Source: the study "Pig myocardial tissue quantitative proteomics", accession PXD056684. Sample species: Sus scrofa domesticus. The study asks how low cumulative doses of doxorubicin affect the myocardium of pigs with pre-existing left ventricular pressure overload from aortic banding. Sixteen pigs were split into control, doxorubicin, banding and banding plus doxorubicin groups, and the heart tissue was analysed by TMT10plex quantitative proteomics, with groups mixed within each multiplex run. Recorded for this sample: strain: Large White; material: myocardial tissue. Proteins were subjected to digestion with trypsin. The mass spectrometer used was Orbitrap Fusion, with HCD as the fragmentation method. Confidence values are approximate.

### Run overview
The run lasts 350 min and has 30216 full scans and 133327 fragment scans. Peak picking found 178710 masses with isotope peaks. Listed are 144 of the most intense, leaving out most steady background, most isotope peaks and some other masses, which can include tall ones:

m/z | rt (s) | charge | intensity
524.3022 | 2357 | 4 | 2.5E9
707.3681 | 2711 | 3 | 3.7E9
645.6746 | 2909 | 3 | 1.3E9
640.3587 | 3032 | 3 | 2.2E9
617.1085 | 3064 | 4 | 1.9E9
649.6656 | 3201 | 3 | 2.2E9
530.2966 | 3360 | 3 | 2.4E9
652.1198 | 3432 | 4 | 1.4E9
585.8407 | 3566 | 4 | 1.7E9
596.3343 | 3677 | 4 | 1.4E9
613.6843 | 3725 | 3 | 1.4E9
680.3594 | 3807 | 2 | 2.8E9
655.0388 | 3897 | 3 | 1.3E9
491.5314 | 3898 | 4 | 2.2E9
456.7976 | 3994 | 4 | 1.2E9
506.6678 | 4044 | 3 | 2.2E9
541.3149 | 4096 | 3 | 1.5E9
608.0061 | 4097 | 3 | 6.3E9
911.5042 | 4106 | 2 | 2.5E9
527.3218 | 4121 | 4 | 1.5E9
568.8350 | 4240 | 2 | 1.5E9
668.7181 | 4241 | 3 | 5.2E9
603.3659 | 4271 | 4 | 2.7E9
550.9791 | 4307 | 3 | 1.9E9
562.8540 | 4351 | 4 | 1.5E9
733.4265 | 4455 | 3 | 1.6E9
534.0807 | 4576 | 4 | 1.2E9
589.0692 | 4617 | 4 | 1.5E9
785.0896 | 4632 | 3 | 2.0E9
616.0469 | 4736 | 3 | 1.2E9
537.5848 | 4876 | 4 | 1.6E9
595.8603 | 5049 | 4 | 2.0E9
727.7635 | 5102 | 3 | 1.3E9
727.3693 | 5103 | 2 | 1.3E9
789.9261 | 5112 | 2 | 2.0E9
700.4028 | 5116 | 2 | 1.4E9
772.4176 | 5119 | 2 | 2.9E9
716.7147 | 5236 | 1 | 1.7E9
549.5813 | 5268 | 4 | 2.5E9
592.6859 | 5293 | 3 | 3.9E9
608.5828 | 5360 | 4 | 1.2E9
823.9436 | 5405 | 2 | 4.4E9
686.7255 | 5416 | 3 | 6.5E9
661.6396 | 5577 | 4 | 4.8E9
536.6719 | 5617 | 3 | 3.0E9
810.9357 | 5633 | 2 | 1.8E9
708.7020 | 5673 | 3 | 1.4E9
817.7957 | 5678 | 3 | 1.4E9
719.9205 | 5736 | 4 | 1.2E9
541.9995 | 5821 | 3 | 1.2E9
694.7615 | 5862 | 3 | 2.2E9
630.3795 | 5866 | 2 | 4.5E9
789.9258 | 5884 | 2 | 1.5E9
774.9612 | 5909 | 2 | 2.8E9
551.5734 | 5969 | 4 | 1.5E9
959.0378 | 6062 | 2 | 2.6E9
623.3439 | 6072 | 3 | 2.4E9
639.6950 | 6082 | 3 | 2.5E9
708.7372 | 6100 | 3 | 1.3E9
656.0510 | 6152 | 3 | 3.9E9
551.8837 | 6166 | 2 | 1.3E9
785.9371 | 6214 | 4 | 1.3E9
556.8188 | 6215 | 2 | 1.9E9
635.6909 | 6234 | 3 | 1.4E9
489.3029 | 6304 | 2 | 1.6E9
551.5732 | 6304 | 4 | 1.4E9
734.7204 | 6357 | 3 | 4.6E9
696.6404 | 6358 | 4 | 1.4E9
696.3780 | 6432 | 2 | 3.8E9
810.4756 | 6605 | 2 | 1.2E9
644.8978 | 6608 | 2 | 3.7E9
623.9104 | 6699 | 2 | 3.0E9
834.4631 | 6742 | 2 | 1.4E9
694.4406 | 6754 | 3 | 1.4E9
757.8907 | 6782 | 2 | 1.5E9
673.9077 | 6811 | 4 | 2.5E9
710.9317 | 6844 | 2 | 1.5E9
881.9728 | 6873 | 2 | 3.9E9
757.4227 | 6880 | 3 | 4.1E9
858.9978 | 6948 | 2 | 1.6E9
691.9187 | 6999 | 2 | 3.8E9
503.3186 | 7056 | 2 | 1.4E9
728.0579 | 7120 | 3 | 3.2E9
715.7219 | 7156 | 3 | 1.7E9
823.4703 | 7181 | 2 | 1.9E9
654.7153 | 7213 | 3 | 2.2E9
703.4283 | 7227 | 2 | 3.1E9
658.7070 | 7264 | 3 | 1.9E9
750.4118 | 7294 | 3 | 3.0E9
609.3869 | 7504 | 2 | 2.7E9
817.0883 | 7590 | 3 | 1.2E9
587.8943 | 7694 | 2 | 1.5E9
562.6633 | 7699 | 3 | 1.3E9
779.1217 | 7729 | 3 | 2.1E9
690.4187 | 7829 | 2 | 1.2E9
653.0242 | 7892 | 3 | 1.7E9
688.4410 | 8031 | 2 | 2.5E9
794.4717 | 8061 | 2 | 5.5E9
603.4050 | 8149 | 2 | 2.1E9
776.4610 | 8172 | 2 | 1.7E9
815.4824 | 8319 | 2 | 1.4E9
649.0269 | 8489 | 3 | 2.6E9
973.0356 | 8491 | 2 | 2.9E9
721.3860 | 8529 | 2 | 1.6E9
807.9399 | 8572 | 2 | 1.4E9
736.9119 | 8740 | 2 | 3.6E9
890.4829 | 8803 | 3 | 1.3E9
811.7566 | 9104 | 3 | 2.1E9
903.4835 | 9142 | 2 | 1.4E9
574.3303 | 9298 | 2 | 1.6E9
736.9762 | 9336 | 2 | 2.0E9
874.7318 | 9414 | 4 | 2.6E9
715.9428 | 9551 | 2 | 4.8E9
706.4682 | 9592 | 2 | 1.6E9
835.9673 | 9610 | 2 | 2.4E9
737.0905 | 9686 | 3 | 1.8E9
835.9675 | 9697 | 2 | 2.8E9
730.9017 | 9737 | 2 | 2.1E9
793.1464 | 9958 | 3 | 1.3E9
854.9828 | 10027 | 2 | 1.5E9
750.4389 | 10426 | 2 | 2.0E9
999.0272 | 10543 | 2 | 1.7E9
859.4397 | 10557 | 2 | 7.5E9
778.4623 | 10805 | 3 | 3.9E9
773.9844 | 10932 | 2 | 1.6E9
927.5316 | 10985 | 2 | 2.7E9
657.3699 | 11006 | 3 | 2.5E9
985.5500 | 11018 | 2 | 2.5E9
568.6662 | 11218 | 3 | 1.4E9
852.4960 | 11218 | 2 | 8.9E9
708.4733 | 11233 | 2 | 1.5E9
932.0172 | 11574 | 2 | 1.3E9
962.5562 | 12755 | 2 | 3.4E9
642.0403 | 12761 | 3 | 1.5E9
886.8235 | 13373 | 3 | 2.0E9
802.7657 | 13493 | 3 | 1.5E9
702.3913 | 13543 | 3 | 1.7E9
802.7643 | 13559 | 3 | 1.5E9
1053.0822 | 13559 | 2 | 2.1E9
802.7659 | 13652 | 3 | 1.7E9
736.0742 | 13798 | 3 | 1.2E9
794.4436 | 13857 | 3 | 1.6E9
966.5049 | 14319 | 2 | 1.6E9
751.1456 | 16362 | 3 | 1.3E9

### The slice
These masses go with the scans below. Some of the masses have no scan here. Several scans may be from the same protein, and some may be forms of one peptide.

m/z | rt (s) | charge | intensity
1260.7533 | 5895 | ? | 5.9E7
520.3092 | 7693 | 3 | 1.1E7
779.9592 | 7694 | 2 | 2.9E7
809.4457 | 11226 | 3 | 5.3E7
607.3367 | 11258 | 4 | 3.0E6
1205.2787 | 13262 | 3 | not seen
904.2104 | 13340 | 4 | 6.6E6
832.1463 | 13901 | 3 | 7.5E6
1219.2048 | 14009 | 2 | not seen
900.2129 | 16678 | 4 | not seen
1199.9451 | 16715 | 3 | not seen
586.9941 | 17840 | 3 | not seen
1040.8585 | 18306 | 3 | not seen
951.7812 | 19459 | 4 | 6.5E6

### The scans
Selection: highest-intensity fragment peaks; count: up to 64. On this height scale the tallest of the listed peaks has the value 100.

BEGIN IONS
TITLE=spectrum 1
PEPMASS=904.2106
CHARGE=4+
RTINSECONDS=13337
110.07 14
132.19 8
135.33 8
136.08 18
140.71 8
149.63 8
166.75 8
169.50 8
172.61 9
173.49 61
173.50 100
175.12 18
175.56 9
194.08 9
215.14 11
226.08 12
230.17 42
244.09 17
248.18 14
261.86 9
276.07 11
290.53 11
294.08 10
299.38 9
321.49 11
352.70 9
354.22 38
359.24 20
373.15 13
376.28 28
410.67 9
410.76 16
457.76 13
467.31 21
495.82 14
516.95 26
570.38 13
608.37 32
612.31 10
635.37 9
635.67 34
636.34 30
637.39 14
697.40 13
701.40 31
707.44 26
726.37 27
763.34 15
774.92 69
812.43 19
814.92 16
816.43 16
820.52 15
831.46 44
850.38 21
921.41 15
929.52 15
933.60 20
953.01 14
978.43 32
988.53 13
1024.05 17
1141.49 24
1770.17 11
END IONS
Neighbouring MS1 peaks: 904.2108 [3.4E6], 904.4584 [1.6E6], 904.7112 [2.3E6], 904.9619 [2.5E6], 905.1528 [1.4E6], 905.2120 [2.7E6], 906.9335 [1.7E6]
Call: [TMT6plex]-VLGAHIIGPGAGEM[Oxidation]INEAALALEYGASC[Carbamidomethyl]EDIAR
Estimated confidence: 99%
From: Dihydrolipoyl dehydrogenase, mitochondrial (DLD, P09623)
Interpreted peaks: {"imm(H)": 110.07, "imm(Y)": 136.08, "y1": 175.12, "internal NE-H2O": 226.08, "intact tag": 230.17, "internal NE": 244.09, "b5^2+": 354.22, "y3": 359.24, "b6^2+": 410.76, "b7^2+": 467.31, "b8^2+": 495.82, "b4": 570.38, "b11^2+": 608.37, "b13^2+": 701.40, "b5": 707.44, "y6": 763.34, "b14^2+": 774.92, "b6": 820.52, "b15^2+": 831.46, "y7": 850.38, "y8": 921.41, "b7": 933.60, "b17^2+": 953.01, "y9": 978.43, "b18^2+": 988.53, "b19^2+": 1024.05, "y10": 1141.49}

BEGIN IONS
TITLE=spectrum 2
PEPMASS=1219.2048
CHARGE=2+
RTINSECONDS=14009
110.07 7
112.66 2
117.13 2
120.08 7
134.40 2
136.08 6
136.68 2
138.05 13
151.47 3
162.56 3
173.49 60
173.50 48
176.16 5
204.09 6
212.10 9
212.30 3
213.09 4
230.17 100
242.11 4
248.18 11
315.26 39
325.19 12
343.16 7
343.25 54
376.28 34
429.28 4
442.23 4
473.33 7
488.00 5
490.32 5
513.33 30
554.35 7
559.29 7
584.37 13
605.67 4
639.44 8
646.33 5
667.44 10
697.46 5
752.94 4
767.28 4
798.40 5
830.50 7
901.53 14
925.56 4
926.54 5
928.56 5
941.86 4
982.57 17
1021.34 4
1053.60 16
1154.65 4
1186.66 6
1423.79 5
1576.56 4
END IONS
Call: [TMT6plex]-IPNIYAIGDVVAGPMLAHK[TMT6plex]
Estimated confidence: 99%
From: Dihydrolipoyl dehydrogenase, mitochondrial (DLD, P09623)
Interpreted peaks: {"imm(H)": 110.07, "imm(Y)": 136.08, "internal PN": 212.10, "intact tag": 230.17, "a1": 315.26, "internal PNI": 325.19, "b1": 343.25, "y1": 376.28, "y2": 513.33, "b3": 554.35, "internal PNIYA": 559.29, "y3": 584.37, "a4": 639.44, "b4": 667.44, "y4": 697.46, "b5": 830.50, "b6": 901.53, "y6": 925.56, "y7": 982.57, "y8": 1053.60, "b9": 1186.66, "y12": 1423.79}

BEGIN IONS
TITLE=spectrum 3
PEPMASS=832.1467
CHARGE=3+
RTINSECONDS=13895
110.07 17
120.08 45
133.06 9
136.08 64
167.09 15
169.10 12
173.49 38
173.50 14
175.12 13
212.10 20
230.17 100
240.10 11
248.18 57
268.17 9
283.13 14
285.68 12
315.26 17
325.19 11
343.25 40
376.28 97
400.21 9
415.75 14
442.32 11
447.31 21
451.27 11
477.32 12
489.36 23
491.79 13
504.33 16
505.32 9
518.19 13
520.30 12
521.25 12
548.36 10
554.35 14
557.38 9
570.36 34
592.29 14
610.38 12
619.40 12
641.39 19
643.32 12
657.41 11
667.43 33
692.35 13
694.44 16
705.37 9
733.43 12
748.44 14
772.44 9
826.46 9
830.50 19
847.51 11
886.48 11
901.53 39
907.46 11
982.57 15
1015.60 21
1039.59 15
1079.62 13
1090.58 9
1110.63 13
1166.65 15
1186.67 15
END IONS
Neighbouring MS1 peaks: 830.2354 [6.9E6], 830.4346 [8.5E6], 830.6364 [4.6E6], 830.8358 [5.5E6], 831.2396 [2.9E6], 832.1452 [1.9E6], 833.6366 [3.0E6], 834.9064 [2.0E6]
Against scan 2, the neutral mass is about 57.02 Da heavier. Shared peaks include that scan's b1, b3, b4, b5, b6, b9 and y1. Shifted by that mass: scan 2's y2 to 570.36, y3 to 641.39, y6 to 982.57, y7 to 1039.59, y8 to 1110.63.
Call: [TMT6plex]-IPNIYAIGDVVAGPMLAH[Carbamidomethyl]K[TMT6plex]
Estimated confidence: 90%
From: Dihydrolipoyl dehydrogenase, mitochondrial (DLD, P09623)
Interpreted peaks: {"imm(H)": 110.07, "imm(Y)": 136.08, "intact tag": 230.17, "y2^2+": 285.68, "a1": 315.26, "internal PNI": 325.19, "b1": 343.25, "y1": 376.28, "y6^2+": 491.79, "y7^2+": 520.30, "b3": 554.35, "y2": 570.36, "y3": 641.39, "b4": 667.43, "b5": 830.50, "b6": 901.53, "y6": 982.57, "y7": 1039.59, "y8": 1110.63, "b9": 1186.67}

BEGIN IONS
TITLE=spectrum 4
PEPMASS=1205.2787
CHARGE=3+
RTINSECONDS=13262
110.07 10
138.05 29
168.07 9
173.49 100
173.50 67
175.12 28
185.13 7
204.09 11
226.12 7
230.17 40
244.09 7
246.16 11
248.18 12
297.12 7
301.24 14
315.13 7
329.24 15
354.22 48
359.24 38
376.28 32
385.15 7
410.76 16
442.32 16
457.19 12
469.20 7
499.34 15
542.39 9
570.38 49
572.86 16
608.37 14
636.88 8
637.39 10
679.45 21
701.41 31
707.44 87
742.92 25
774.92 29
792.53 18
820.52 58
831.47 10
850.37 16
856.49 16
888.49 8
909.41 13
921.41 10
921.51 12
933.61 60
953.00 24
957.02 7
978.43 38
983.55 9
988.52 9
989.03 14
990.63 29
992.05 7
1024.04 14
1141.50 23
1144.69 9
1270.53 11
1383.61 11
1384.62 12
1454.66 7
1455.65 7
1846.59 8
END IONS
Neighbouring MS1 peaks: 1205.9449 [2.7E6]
The same neutral mass as scan 1, in a different charge state. The peaks in common include scan 1's b18^2+, b19^2+, y1, y3, y7, y8, y9 and y10.
Call: [TMT6plex]-VLGAHIIGPGAGEM[Oxidation]INEAALALEYGASC[Carbamidomethyl]EDIAR
Estimated confidence: 99%
From: Dihydrolipoyl dehydrogenase, mitochondrial (DLD, P09623)
Interpreted peaks: {"imm(H)": 110.07, "y1": 175.12, "internal AL": 185.13, "internal PGA": 226.12, "intact tag": 230.17, "internal NE": 244.09, "y2": 246.16, "internal NEA-H2O": 297.12, "a1": 301.24, "internal NEA": 315.13, "b1": 329.24, "b5^2+": 354.22, "y3": 359.24, "b6^2+": 410.76, "b2": 442.32, "b3": 499.34, "a4": 542.39, "b4": 570.38, "b10^2+": 572.86, "b11^2+": 608.37, "b12^2+": 636.88, "b12^2+ 13C": 637.39, "a5": 679.45, "b13^2+": 701.41, "b5": 707.44, "b14^2+": 774.92, "a6": 792.53, "b6": 820.52, "b15^2+": 831.47, "y7": 850.37, "y8": 921.41, "b7": 933.61, "b17^2+": 953.00, "y9": 978.43, "b18^2+": 988.52, "b8": 990.63, "b19^2+": 1024.04, "y10": 1141.50, "y11": 1270.53, "y12": 1383.61, "y12 13C": 1384.62, "y13": 1454.66}

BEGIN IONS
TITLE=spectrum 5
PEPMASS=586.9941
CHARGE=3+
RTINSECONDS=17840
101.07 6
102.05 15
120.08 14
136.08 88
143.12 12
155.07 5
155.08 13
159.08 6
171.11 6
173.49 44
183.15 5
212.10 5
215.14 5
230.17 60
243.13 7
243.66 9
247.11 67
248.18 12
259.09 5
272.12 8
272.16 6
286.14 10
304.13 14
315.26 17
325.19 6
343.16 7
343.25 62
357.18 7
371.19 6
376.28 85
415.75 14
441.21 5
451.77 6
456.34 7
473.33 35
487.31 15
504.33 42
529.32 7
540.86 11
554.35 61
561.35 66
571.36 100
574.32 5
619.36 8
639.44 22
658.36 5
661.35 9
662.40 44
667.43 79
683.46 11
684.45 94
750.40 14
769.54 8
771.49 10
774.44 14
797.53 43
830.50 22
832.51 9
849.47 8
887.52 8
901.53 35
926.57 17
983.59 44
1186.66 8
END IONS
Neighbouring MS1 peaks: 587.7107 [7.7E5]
Relative to scan 2, the neutral mass is about 678.43 Da lighter. Shared peaks include that scan's b1, b3, b4, b5, b6 and b9. Moved by the same mass: that scan's y7 to 304.13 (y3 here).
Call: [TMT6plex]-IPNIYAIGDVVAGPM
Estimated confidence: 99%
From: Dihydrolipoyl dehydrogenase, mitochondrial (DLD, P09623)
Interpreted peaks: {"imm(Y)": 136.08, "intact tag": 230.17, "y2": 247.11, "internal GDV": 272.12, "internal IGD": 286.14, "y3": 304.13, "a1": 315.26, "internal PNI": 325.19, "b1": 343.25, "internal AIGD": 357.18, "internal GDVV": 371.19, "b3": 554.35, "a4": 639.44, "b4": 667.43, "b5": 830.50, "b6": 901.53, "b9": 1186.66}

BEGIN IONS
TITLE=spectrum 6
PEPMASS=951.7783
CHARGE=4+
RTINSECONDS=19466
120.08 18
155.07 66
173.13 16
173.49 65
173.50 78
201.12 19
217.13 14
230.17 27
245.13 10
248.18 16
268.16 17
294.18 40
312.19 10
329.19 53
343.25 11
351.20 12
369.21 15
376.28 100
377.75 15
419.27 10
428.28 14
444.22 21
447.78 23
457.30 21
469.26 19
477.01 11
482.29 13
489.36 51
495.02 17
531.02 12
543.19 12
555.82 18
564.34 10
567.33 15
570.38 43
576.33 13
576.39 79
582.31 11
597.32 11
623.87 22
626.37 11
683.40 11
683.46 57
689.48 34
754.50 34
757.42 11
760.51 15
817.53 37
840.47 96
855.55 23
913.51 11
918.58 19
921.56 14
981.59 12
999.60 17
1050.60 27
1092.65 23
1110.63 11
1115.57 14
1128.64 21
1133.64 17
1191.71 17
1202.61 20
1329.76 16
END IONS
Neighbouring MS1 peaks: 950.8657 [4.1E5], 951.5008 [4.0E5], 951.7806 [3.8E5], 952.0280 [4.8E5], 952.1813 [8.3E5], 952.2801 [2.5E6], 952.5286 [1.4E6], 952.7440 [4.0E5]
Call: [TMT6plex]-NILIATGSEVTPFPGITIDEDTVVSSTGALSLK[TMT6plex]
Estimated confidence: 98%
From: Dihydrolipoyl dehydrogenase, mitochondrial (DLD, P09623)
Interpreted peaks: {"imm(F)": 120.08, "intact tag": 230.17, "internal PGI": 268.16, "internal PGIT": 369.21, "y1": 376.28, "b2": 457.30, "internal PGITI": 482.29, "y2": 489.36, "b3": 570.38, "y3": 576.39, "internal PGITID": 597.32, "b4": 683.46, "y4": 689.48, "b5": 754.50, "y5": 760.51, "y6": 817.53, "b6": 855.55, "y7": 918.58, "b8-H2O": 981.59, "b8": 999.60, "y9": 1092.65, "b9-H2O": 1110.63, "b9": 1128.64, "y10": 1191.71}

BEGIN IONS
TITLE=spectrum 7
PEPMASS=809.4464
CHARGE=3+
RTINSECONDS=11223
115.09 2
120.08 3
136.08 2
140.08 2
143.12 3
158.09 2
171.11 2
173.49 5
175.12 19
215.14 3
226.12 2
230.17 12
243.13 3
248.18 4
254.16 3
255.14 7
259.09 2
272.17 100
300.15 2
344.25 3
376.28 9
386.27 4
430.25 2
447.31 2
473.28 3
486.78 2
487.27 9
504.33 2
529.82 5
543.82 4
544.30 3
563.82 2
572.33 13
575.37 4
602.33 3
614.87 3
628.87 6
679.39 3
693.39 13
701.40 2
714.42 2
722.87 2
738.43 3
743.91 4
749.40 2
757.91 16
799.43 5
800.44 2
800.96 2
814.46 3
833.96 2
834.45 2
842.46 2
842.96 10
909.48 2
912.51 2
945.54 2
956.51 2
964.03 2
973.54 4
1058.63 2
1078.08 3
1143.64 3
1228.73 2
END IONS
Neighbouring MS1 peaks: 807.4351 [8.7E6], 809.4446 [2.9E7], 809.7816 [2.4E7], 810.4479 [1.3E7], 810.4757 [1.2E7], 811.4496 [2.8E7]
Call: [TMT6plex]-RPFTQNLGLEELGIELDPR
Estimated confidence: 99%
From: Dihydrolipoyl dehydrogenase, mitochondrial (DLD, P09623)
Interpreted peaks: {"imm(F)": 120.08, "internal LG-CO": 143.12, "y1-NH3": 158.09, "internal LG": 171.11, "y1": 175.12, "internal LE-CO": 215.14, "intact tag": 230.17, "internal LE": 243.13, "y2-H2O": 254.16, "y2-NH3": 255.14, "internal EE": 259.09, "y2": 272.17, "internal GLE": 300.15, "b1": 386.27, "b5^2+": 430.25, "b6^2+": 487.27, "b7^2+": 543.82, "b8-NH3^2+": 563.82, "b8^2+": 572.33, "b9^2+": 628.87, "b10^2+": 693.39, "b4-NH3": 714.42, "b11-NH3^2+": 749.40, "b11^2+": 757.91, "y7": 799.43, "b12^2+": 814.46, "b13-H2O^2+": 833.96, "b13-NH3^2+": 834.45, "b5-NH3": 842.46, "b13^2+": 842.96, "y8": 912.51, "a6": 945.54, "b6-NH3": 956.51, "b15^2+": 964.03, "b6": 973.54, "b17^2+": 1078.08, "b8": 1143.64}

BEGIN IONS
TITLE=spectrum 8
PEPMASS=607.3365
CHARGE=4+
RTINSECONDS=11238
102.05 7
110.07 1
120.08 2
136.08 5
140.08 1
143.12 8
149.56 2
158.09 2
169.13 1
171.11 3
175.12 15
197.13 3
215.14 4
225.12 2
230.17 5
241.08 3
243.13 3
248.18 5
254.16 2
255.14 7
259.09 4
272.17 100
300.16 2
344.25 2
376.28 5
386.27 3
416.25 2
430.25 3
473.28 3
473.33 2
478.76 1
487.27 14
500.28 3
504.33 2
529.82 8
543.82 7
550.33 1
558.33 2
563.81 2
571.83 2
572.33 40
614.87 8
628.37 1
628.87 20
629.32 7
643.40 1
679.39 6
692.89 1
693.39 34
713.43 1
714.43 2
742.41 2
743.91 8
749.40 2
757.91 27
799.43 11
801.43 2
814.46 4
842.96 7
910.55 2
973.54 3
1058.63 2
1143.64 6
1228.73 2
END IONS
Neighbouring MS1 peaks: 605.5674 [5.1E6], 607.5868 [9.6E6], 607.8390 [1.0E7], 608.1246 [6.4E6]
The same neutral mass as scan 7, in a different charge state and at about the same time. Shared peaks include that scan's b9^2+, b10^2+, b11^2+, b12^2+, b13^2+, y1, y2 and y7.
Call: [TMT6plex]-RPFTQNLGLEELGIELDPR
Estimated confidence: 99%
From: Dihydrolipoyl dehydrogenase, mitochondrial (DLD, P09623)
Interpreted peaks: {"imm(E)": 102.05, "imm(F)": 120.08, "internal LG-CO": 143.12, "y1-NH3": 158.09, "internal LG": 171.11, "y1": 175.12, "internal LE-CO": 215.14, "internal LE-H2O": 225.12, "intact tag": 230.17, "internal EE-H2O": 241.08, "internal LE": 243.13, "y2-H2O": 254.16, "y2-NH3": 255.14, "internal EE": 259.09, "y2": 272.17, "internal GLE": 300.16, "b1": 386.27, "b5^2+": 430.25, "b6-NH3^2+": 478.76, "b6^2+": 487.27, "y4": 500.28, "b7^2+": 543.82, "b8-NH3^2+": 563.81, "b8^2+": 572.33, "b9^2+": 628.87, "y5": 629.32, "b10^2+": 693.39, "b4-H2O": 713.43, "y6": 742.41, "b11-NH3^2+": 749.40, "b11^2+": 757.91, "y7": 799.43, "b12^2+": 814.46, "b13^2+": 842.96, "b6": 973.54, "b8": 1143.64}

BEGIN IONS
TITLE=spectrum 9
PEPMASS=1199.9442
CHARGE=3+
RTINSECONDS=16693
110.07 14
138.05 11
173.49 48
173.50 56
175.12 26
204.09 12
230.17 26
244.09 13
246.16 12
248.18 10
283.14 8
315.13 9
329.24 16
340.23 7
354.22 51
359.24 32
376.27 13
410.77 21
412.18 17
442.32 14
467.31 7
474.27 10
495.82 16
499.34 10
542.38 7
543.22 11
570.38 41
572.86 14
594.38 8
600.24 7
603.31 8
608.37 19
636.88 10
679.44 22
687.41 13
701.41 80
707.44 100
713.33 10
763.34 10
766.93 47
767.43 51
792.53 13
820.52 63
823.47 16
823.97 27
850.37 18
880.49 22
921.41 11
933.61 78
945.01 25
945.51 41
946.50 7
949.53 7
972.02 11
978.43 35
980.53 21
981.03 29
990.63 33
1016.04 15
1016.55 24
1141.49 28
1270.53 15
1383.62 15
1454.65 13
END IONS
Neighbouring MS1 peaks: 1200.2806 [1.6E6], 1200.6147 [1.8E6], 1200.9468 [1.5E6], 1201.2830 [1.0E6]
Against scan 1, the neutral mass is about 16.00 Da lighter. Shared peaks include that scan's b13^2+, y1, y3, y6, y7, y8, y9 and y10. Shifted by that mass, divided by the ion's charge: scan 1's b14^2+ to 766.93, b15^2+ to 823.47, b17^2+ to 945.01, b18^2+ to 980.53, b19^2+ to 1016.04.
Call: [TMT6plex]-VLGAHIIGPGAGEMINEAALALEYGASC[Carbamidomethyl]EDIAR
Estimated confidence: 99%
From: Dihydrolipoyl dehydrogenase, mitochondrial (DLD, P09623)
Interpreted peaks: {"imm(H)": 110.07, "y1": 175.12, "intact tag": 230.17, "internal NE": 244.09, "y2": 246.16, "internal GPGA": 283.14, "internal NEA": 315.13, "b1": 329.24, "b5^2+": 354.22, "y3": 359.24, "b6^2+": 410.77, "internal PGAGE": 412.18, "b2": 442.32, "b7^2+": 467.31, "y4": 474.27, "b8^2+": 495.82, "b3": 499.34, "a4": 542.38, "internal PGAGEM": 543.22, "b4": 570.38, "b10^2+": 572.86, "y5": 603.31, "b11^2+": 608.37, "b12^2+": 636.88, "a5": 679.44, "b13^2+": 701.41, "b5": 707.44, "y6": 763.34, "b14^2+": 766.93, "b14^2+ 13C": 767.43, "a6": 792.53, "b6": 820.52, "b15^2+": 823.47, "b15^2+ 13C": 823.97, "y7": 850.37, "b16^2+": 880.49, "y8": 921.41, "b7": 933.61, "b17^2+": 945.01, "b17^2+ 13C": 945.51, "b18-NH3^2+": 972.02, "y9": 978.43, "b18^2+": 980.53, "b18^2+ 13C": 981.03, "b8": 990.63, "b19^2+": 1016.04, "b19^2+ 13C": 1016.55, "y10": 1141.49, "y11": 1270.53, "y12": 1383.62, "y13": 1454.65}

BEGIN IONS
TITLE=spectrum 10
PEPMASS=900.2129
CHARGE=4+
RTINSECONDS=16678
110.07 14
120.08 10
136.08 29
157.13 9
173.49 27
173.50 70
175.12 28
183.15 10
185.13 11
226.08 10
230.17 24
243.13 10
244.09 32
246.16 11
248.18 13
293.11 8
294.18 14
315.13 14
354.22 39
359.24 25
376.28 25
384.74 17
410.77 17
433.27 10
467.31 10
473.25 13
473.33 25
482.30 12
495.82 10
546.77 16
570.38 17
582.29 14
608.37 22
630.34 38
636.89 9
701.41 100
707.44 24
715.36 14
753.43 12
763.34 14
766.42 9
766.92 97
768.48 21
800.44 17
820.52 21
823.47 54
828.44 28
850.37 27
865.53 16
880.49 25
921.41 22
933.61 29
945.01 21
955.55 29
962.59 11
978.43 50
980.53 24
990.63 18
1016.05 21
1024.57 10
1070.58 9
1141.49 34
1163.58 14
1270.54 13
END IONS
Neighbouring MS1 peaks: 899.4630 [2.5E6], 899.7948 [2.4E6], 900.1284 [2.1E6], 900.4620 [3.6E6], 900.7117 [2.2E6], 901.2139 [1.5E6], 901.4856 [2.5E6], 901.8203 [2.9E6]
The same neutral mass as scan 9, in a different charge state and at about the same time. Shared peaks include that scan's y2, y3, y6, y7, y8, y9, y10 and y11.
Call: [TMT6plex]-VLGAHIIGPGAGEMINEAALALEYGASC[Carbamidomethyl]EDIAR
Estimated confidence: 99%
From: Dihydrolipoyl dehydrogenase, mitochondrial (DLD, P09623)
Interpreted peaks: {"imm(H)": 110.07, "imm(Y)": 136.08, "internal AL-CO": 157.13, "y1": 175.12, "internal AL": 185.13, "internal NE-H2O": 226.08, "intact tag": 230.17, "internal LE": 243.13, "internal NE": 244.09, "y2": 246.16, "internal EY": 293.11, "internal NEA": 315.13, "b5^2+": 354.22, "y3": 359.24, "b6^2+": 410.77, "b7^2+": 467.31, "b8^2+": 495.82, "b4": 570.38, "b11^2+": 608.37, "b12^2+": 636.89, "b13^2+": 701.41, "b5": 707.44, "y6": 763.34, "b14^2+": 766.92, "b6": 820.52, "b15^2+": 823.47, "y7": 850.37, "b16^2+": 880.49, "y8": 921.41, "b7": 933.61, "b17^2+": 945.01, "y9": 978.43, "b18^2+": 980.53, "b8": 990.63, "b19^2+": 1016.05, "y10": 1141.49, "y11": 1270.54}

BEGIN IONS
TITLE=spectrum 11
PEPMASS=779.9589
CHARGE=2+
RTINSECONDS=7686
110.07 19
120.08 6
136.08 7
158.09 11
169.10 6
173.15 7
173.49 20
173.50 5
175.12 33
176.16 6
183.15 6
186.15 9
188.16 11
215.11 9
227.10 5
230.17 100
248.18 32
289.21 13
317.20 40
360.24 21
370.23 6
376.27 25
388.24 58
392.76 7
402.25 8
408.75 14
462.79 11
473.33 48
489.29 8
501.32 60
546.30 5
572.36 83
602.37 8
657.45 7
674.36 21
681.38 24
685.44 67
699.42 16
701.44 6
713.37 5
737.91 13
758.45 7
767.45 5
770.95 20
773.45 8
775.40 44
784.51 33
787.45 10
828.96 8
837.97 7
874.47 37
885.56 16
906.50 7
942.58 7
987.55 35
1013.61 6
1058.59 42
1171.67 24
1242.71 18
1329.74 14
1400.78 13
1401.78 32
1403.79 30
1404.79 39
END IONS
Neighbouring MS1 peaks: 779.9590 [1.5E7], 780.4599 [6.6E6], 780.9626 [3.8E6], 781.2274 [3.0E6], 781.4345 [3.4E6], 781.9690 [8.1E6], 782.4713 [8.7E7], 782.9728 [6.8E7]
Call: [TMT6plex]-SALALVTGAGSGIGR
Estimated confidence: 99%
From: (3R)-3-hydroxyacyl-CoA dehydrogenase (HSD17B8, Q9XT00)
Interpreted peaks: {"y1-NH3": 158.09, "y1": 175.12, "y2-NH3": 215.11, "intact tag": 230.17, "a1": 289.21, "b1": 317.20, "a2": 360.24, "b2-H2O": 370.23, "b2": 388.24, "y4": 402.25, "a3": 473.33, "b3": 501.32, "y6": 546.30, "b4": 572.36, "a5": 657.45, "y8": 674.36, "b5": 685.44, "parent-H2O^2+": 770.95, "y9": 775.40, "b6": 784.51, "y10": 874.47, "b7": 885.56, "b8": 942.58, "y11": 987.55, "b9": 1013.61, "y12": 1058.59, "y13": 1171.67, "y14": 1242.71}

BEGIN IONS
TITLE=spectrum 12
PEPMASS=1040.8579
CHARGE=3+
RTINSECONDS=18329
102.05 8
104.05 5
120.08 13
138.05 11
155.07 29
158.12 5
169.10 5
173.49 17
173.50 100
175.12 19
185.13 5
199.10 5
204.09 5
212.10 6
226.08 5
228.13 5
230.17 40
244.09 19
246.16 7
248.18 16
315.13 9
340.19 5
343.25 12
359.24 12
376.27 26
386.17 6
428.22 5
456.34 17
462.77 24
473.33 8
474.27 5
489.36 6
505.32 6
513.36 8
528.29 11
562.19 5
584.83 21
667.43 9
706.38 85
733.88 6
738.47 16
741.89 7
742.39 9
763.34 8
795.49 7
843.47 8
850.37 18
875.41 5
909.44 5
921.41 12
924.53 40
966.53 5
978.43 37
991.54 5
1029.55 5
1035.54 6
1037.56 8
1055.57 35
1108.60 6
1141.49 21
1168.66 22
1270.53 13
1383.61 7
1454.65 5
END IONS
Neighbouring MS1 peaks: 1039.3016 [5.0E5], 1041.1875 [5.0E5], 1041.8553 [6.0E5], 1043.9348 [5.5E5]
Relative to scan 9, this peptide measures about 477.26 Da lighter. Shared peaks include scan 9's y6, y7, y8, y9, y10, y11, y12 and y13. Shifted by that mass: that scan's b7 to 456.34 (b2 here), b8 to 513.36 (b3 here).
Call: [TMT6plex]-IIGPGAGEMINEAALALEYGASC[Carbamidomethyl]EDIAR
Estimated confidence: 99%
From: Dihydrolipoyl dehydrogenase, mitochondrial (DLD, P09623)
Interpreted peaks: {"imm(E)": 102.05, "imm(M)": 104.05, "y1": 175.12, "internal GPG": 212.10, "intact tag": 230.17, "y2": 246.16, "internal NEA": 315.13, "b1": 343.25, "y3": 359.24, "internal NEAA": 386.17, "b2": 456.34, "y4": 474.27, "b3": 513.36, "b5": 667.43, "b6": 738.47, "y6": 763.34, "b7": 795.49, "y7": 850.37, "y8": 921.41, "b8": 924.53, "y9": 978.43, "b9-H2O": 1037.56, "b9": 1055.57, "y10": 1141.49, "b10": 1168.66, "y11": 1270.53, "y12": 1383.61, "y13": 1454.65}

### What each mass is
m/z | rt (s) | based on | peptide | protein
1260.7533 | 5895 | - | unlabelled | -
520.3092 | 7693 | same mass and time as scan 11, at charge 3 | [TMT6plex]-SALALVTGAGSGIGR | HSD17B8
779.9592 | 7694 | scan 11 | [TMT6plex]-SALALVTGAGSGIGR | HSD17B8
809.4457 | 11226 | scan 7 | [TMT6plex]-RPFTQNLGLEELGIELDPR | DLD
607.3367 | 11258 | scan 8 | [TMT6plex]-RPFTQNLGLEELGIELDPR | DLD
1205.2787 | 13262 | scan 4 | [TMT6plex]-VLGAHIIGPGAGEM[Oxidation]INEAALALEYGASC[Carbamidomethyl]EDIAR | DLD
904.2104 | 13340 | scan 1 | [TMT6plex]-VLGAHIIGPGAGEM[Oxidation]INEAALALEYGASC[Carbamidomethyl]EDIAR | DLD
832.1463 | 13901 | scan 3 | [TMT6plex]-IPNIYAIGDVVAGPMLAH[Carbamidomethyl]K[TMT6plex] | DLD
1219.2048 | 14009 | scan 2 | [TMT6plex]-IPNIYAIGDVVAGPMLAHK[TMT6plex] | DLD
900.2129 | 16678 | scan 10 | [TMT6plex]-VLGAHIIGPGAGEMINEAALALEYGASC[Carbamidomethyl]EDIAR | DLD
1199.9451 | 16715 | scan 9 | [TMT6plex]-VLGAHIIGPGAGEMINEAALALEYGASC[Carbamidomethyl]EDIAR | DLD
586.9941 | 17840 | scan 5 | [TMT6plex]-IPNIYAIGDVVAGPM | DLD
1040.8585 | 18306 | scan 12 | [TMT6plex]-IIGPGAGEMINEAALALEYGASC[Carbamidomethyl]EDIAR | DLD
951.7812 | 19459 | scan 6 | [TMT6plex]-NILIATGSEVTPFPGITIDEDTVVSSTGALSLK[TMT6plex] | DLD

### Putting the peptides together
- Scans 1, 2, 3, 4, 5, 6, 7, 8, 9, 10 and 12: 6 peptides of Dihydrolipoyl dehydrogenase, mitochondrial (DLD, P09623). These scans cover residues 178-210, 316-334, 347-365 and 450-482 of its 509 residues.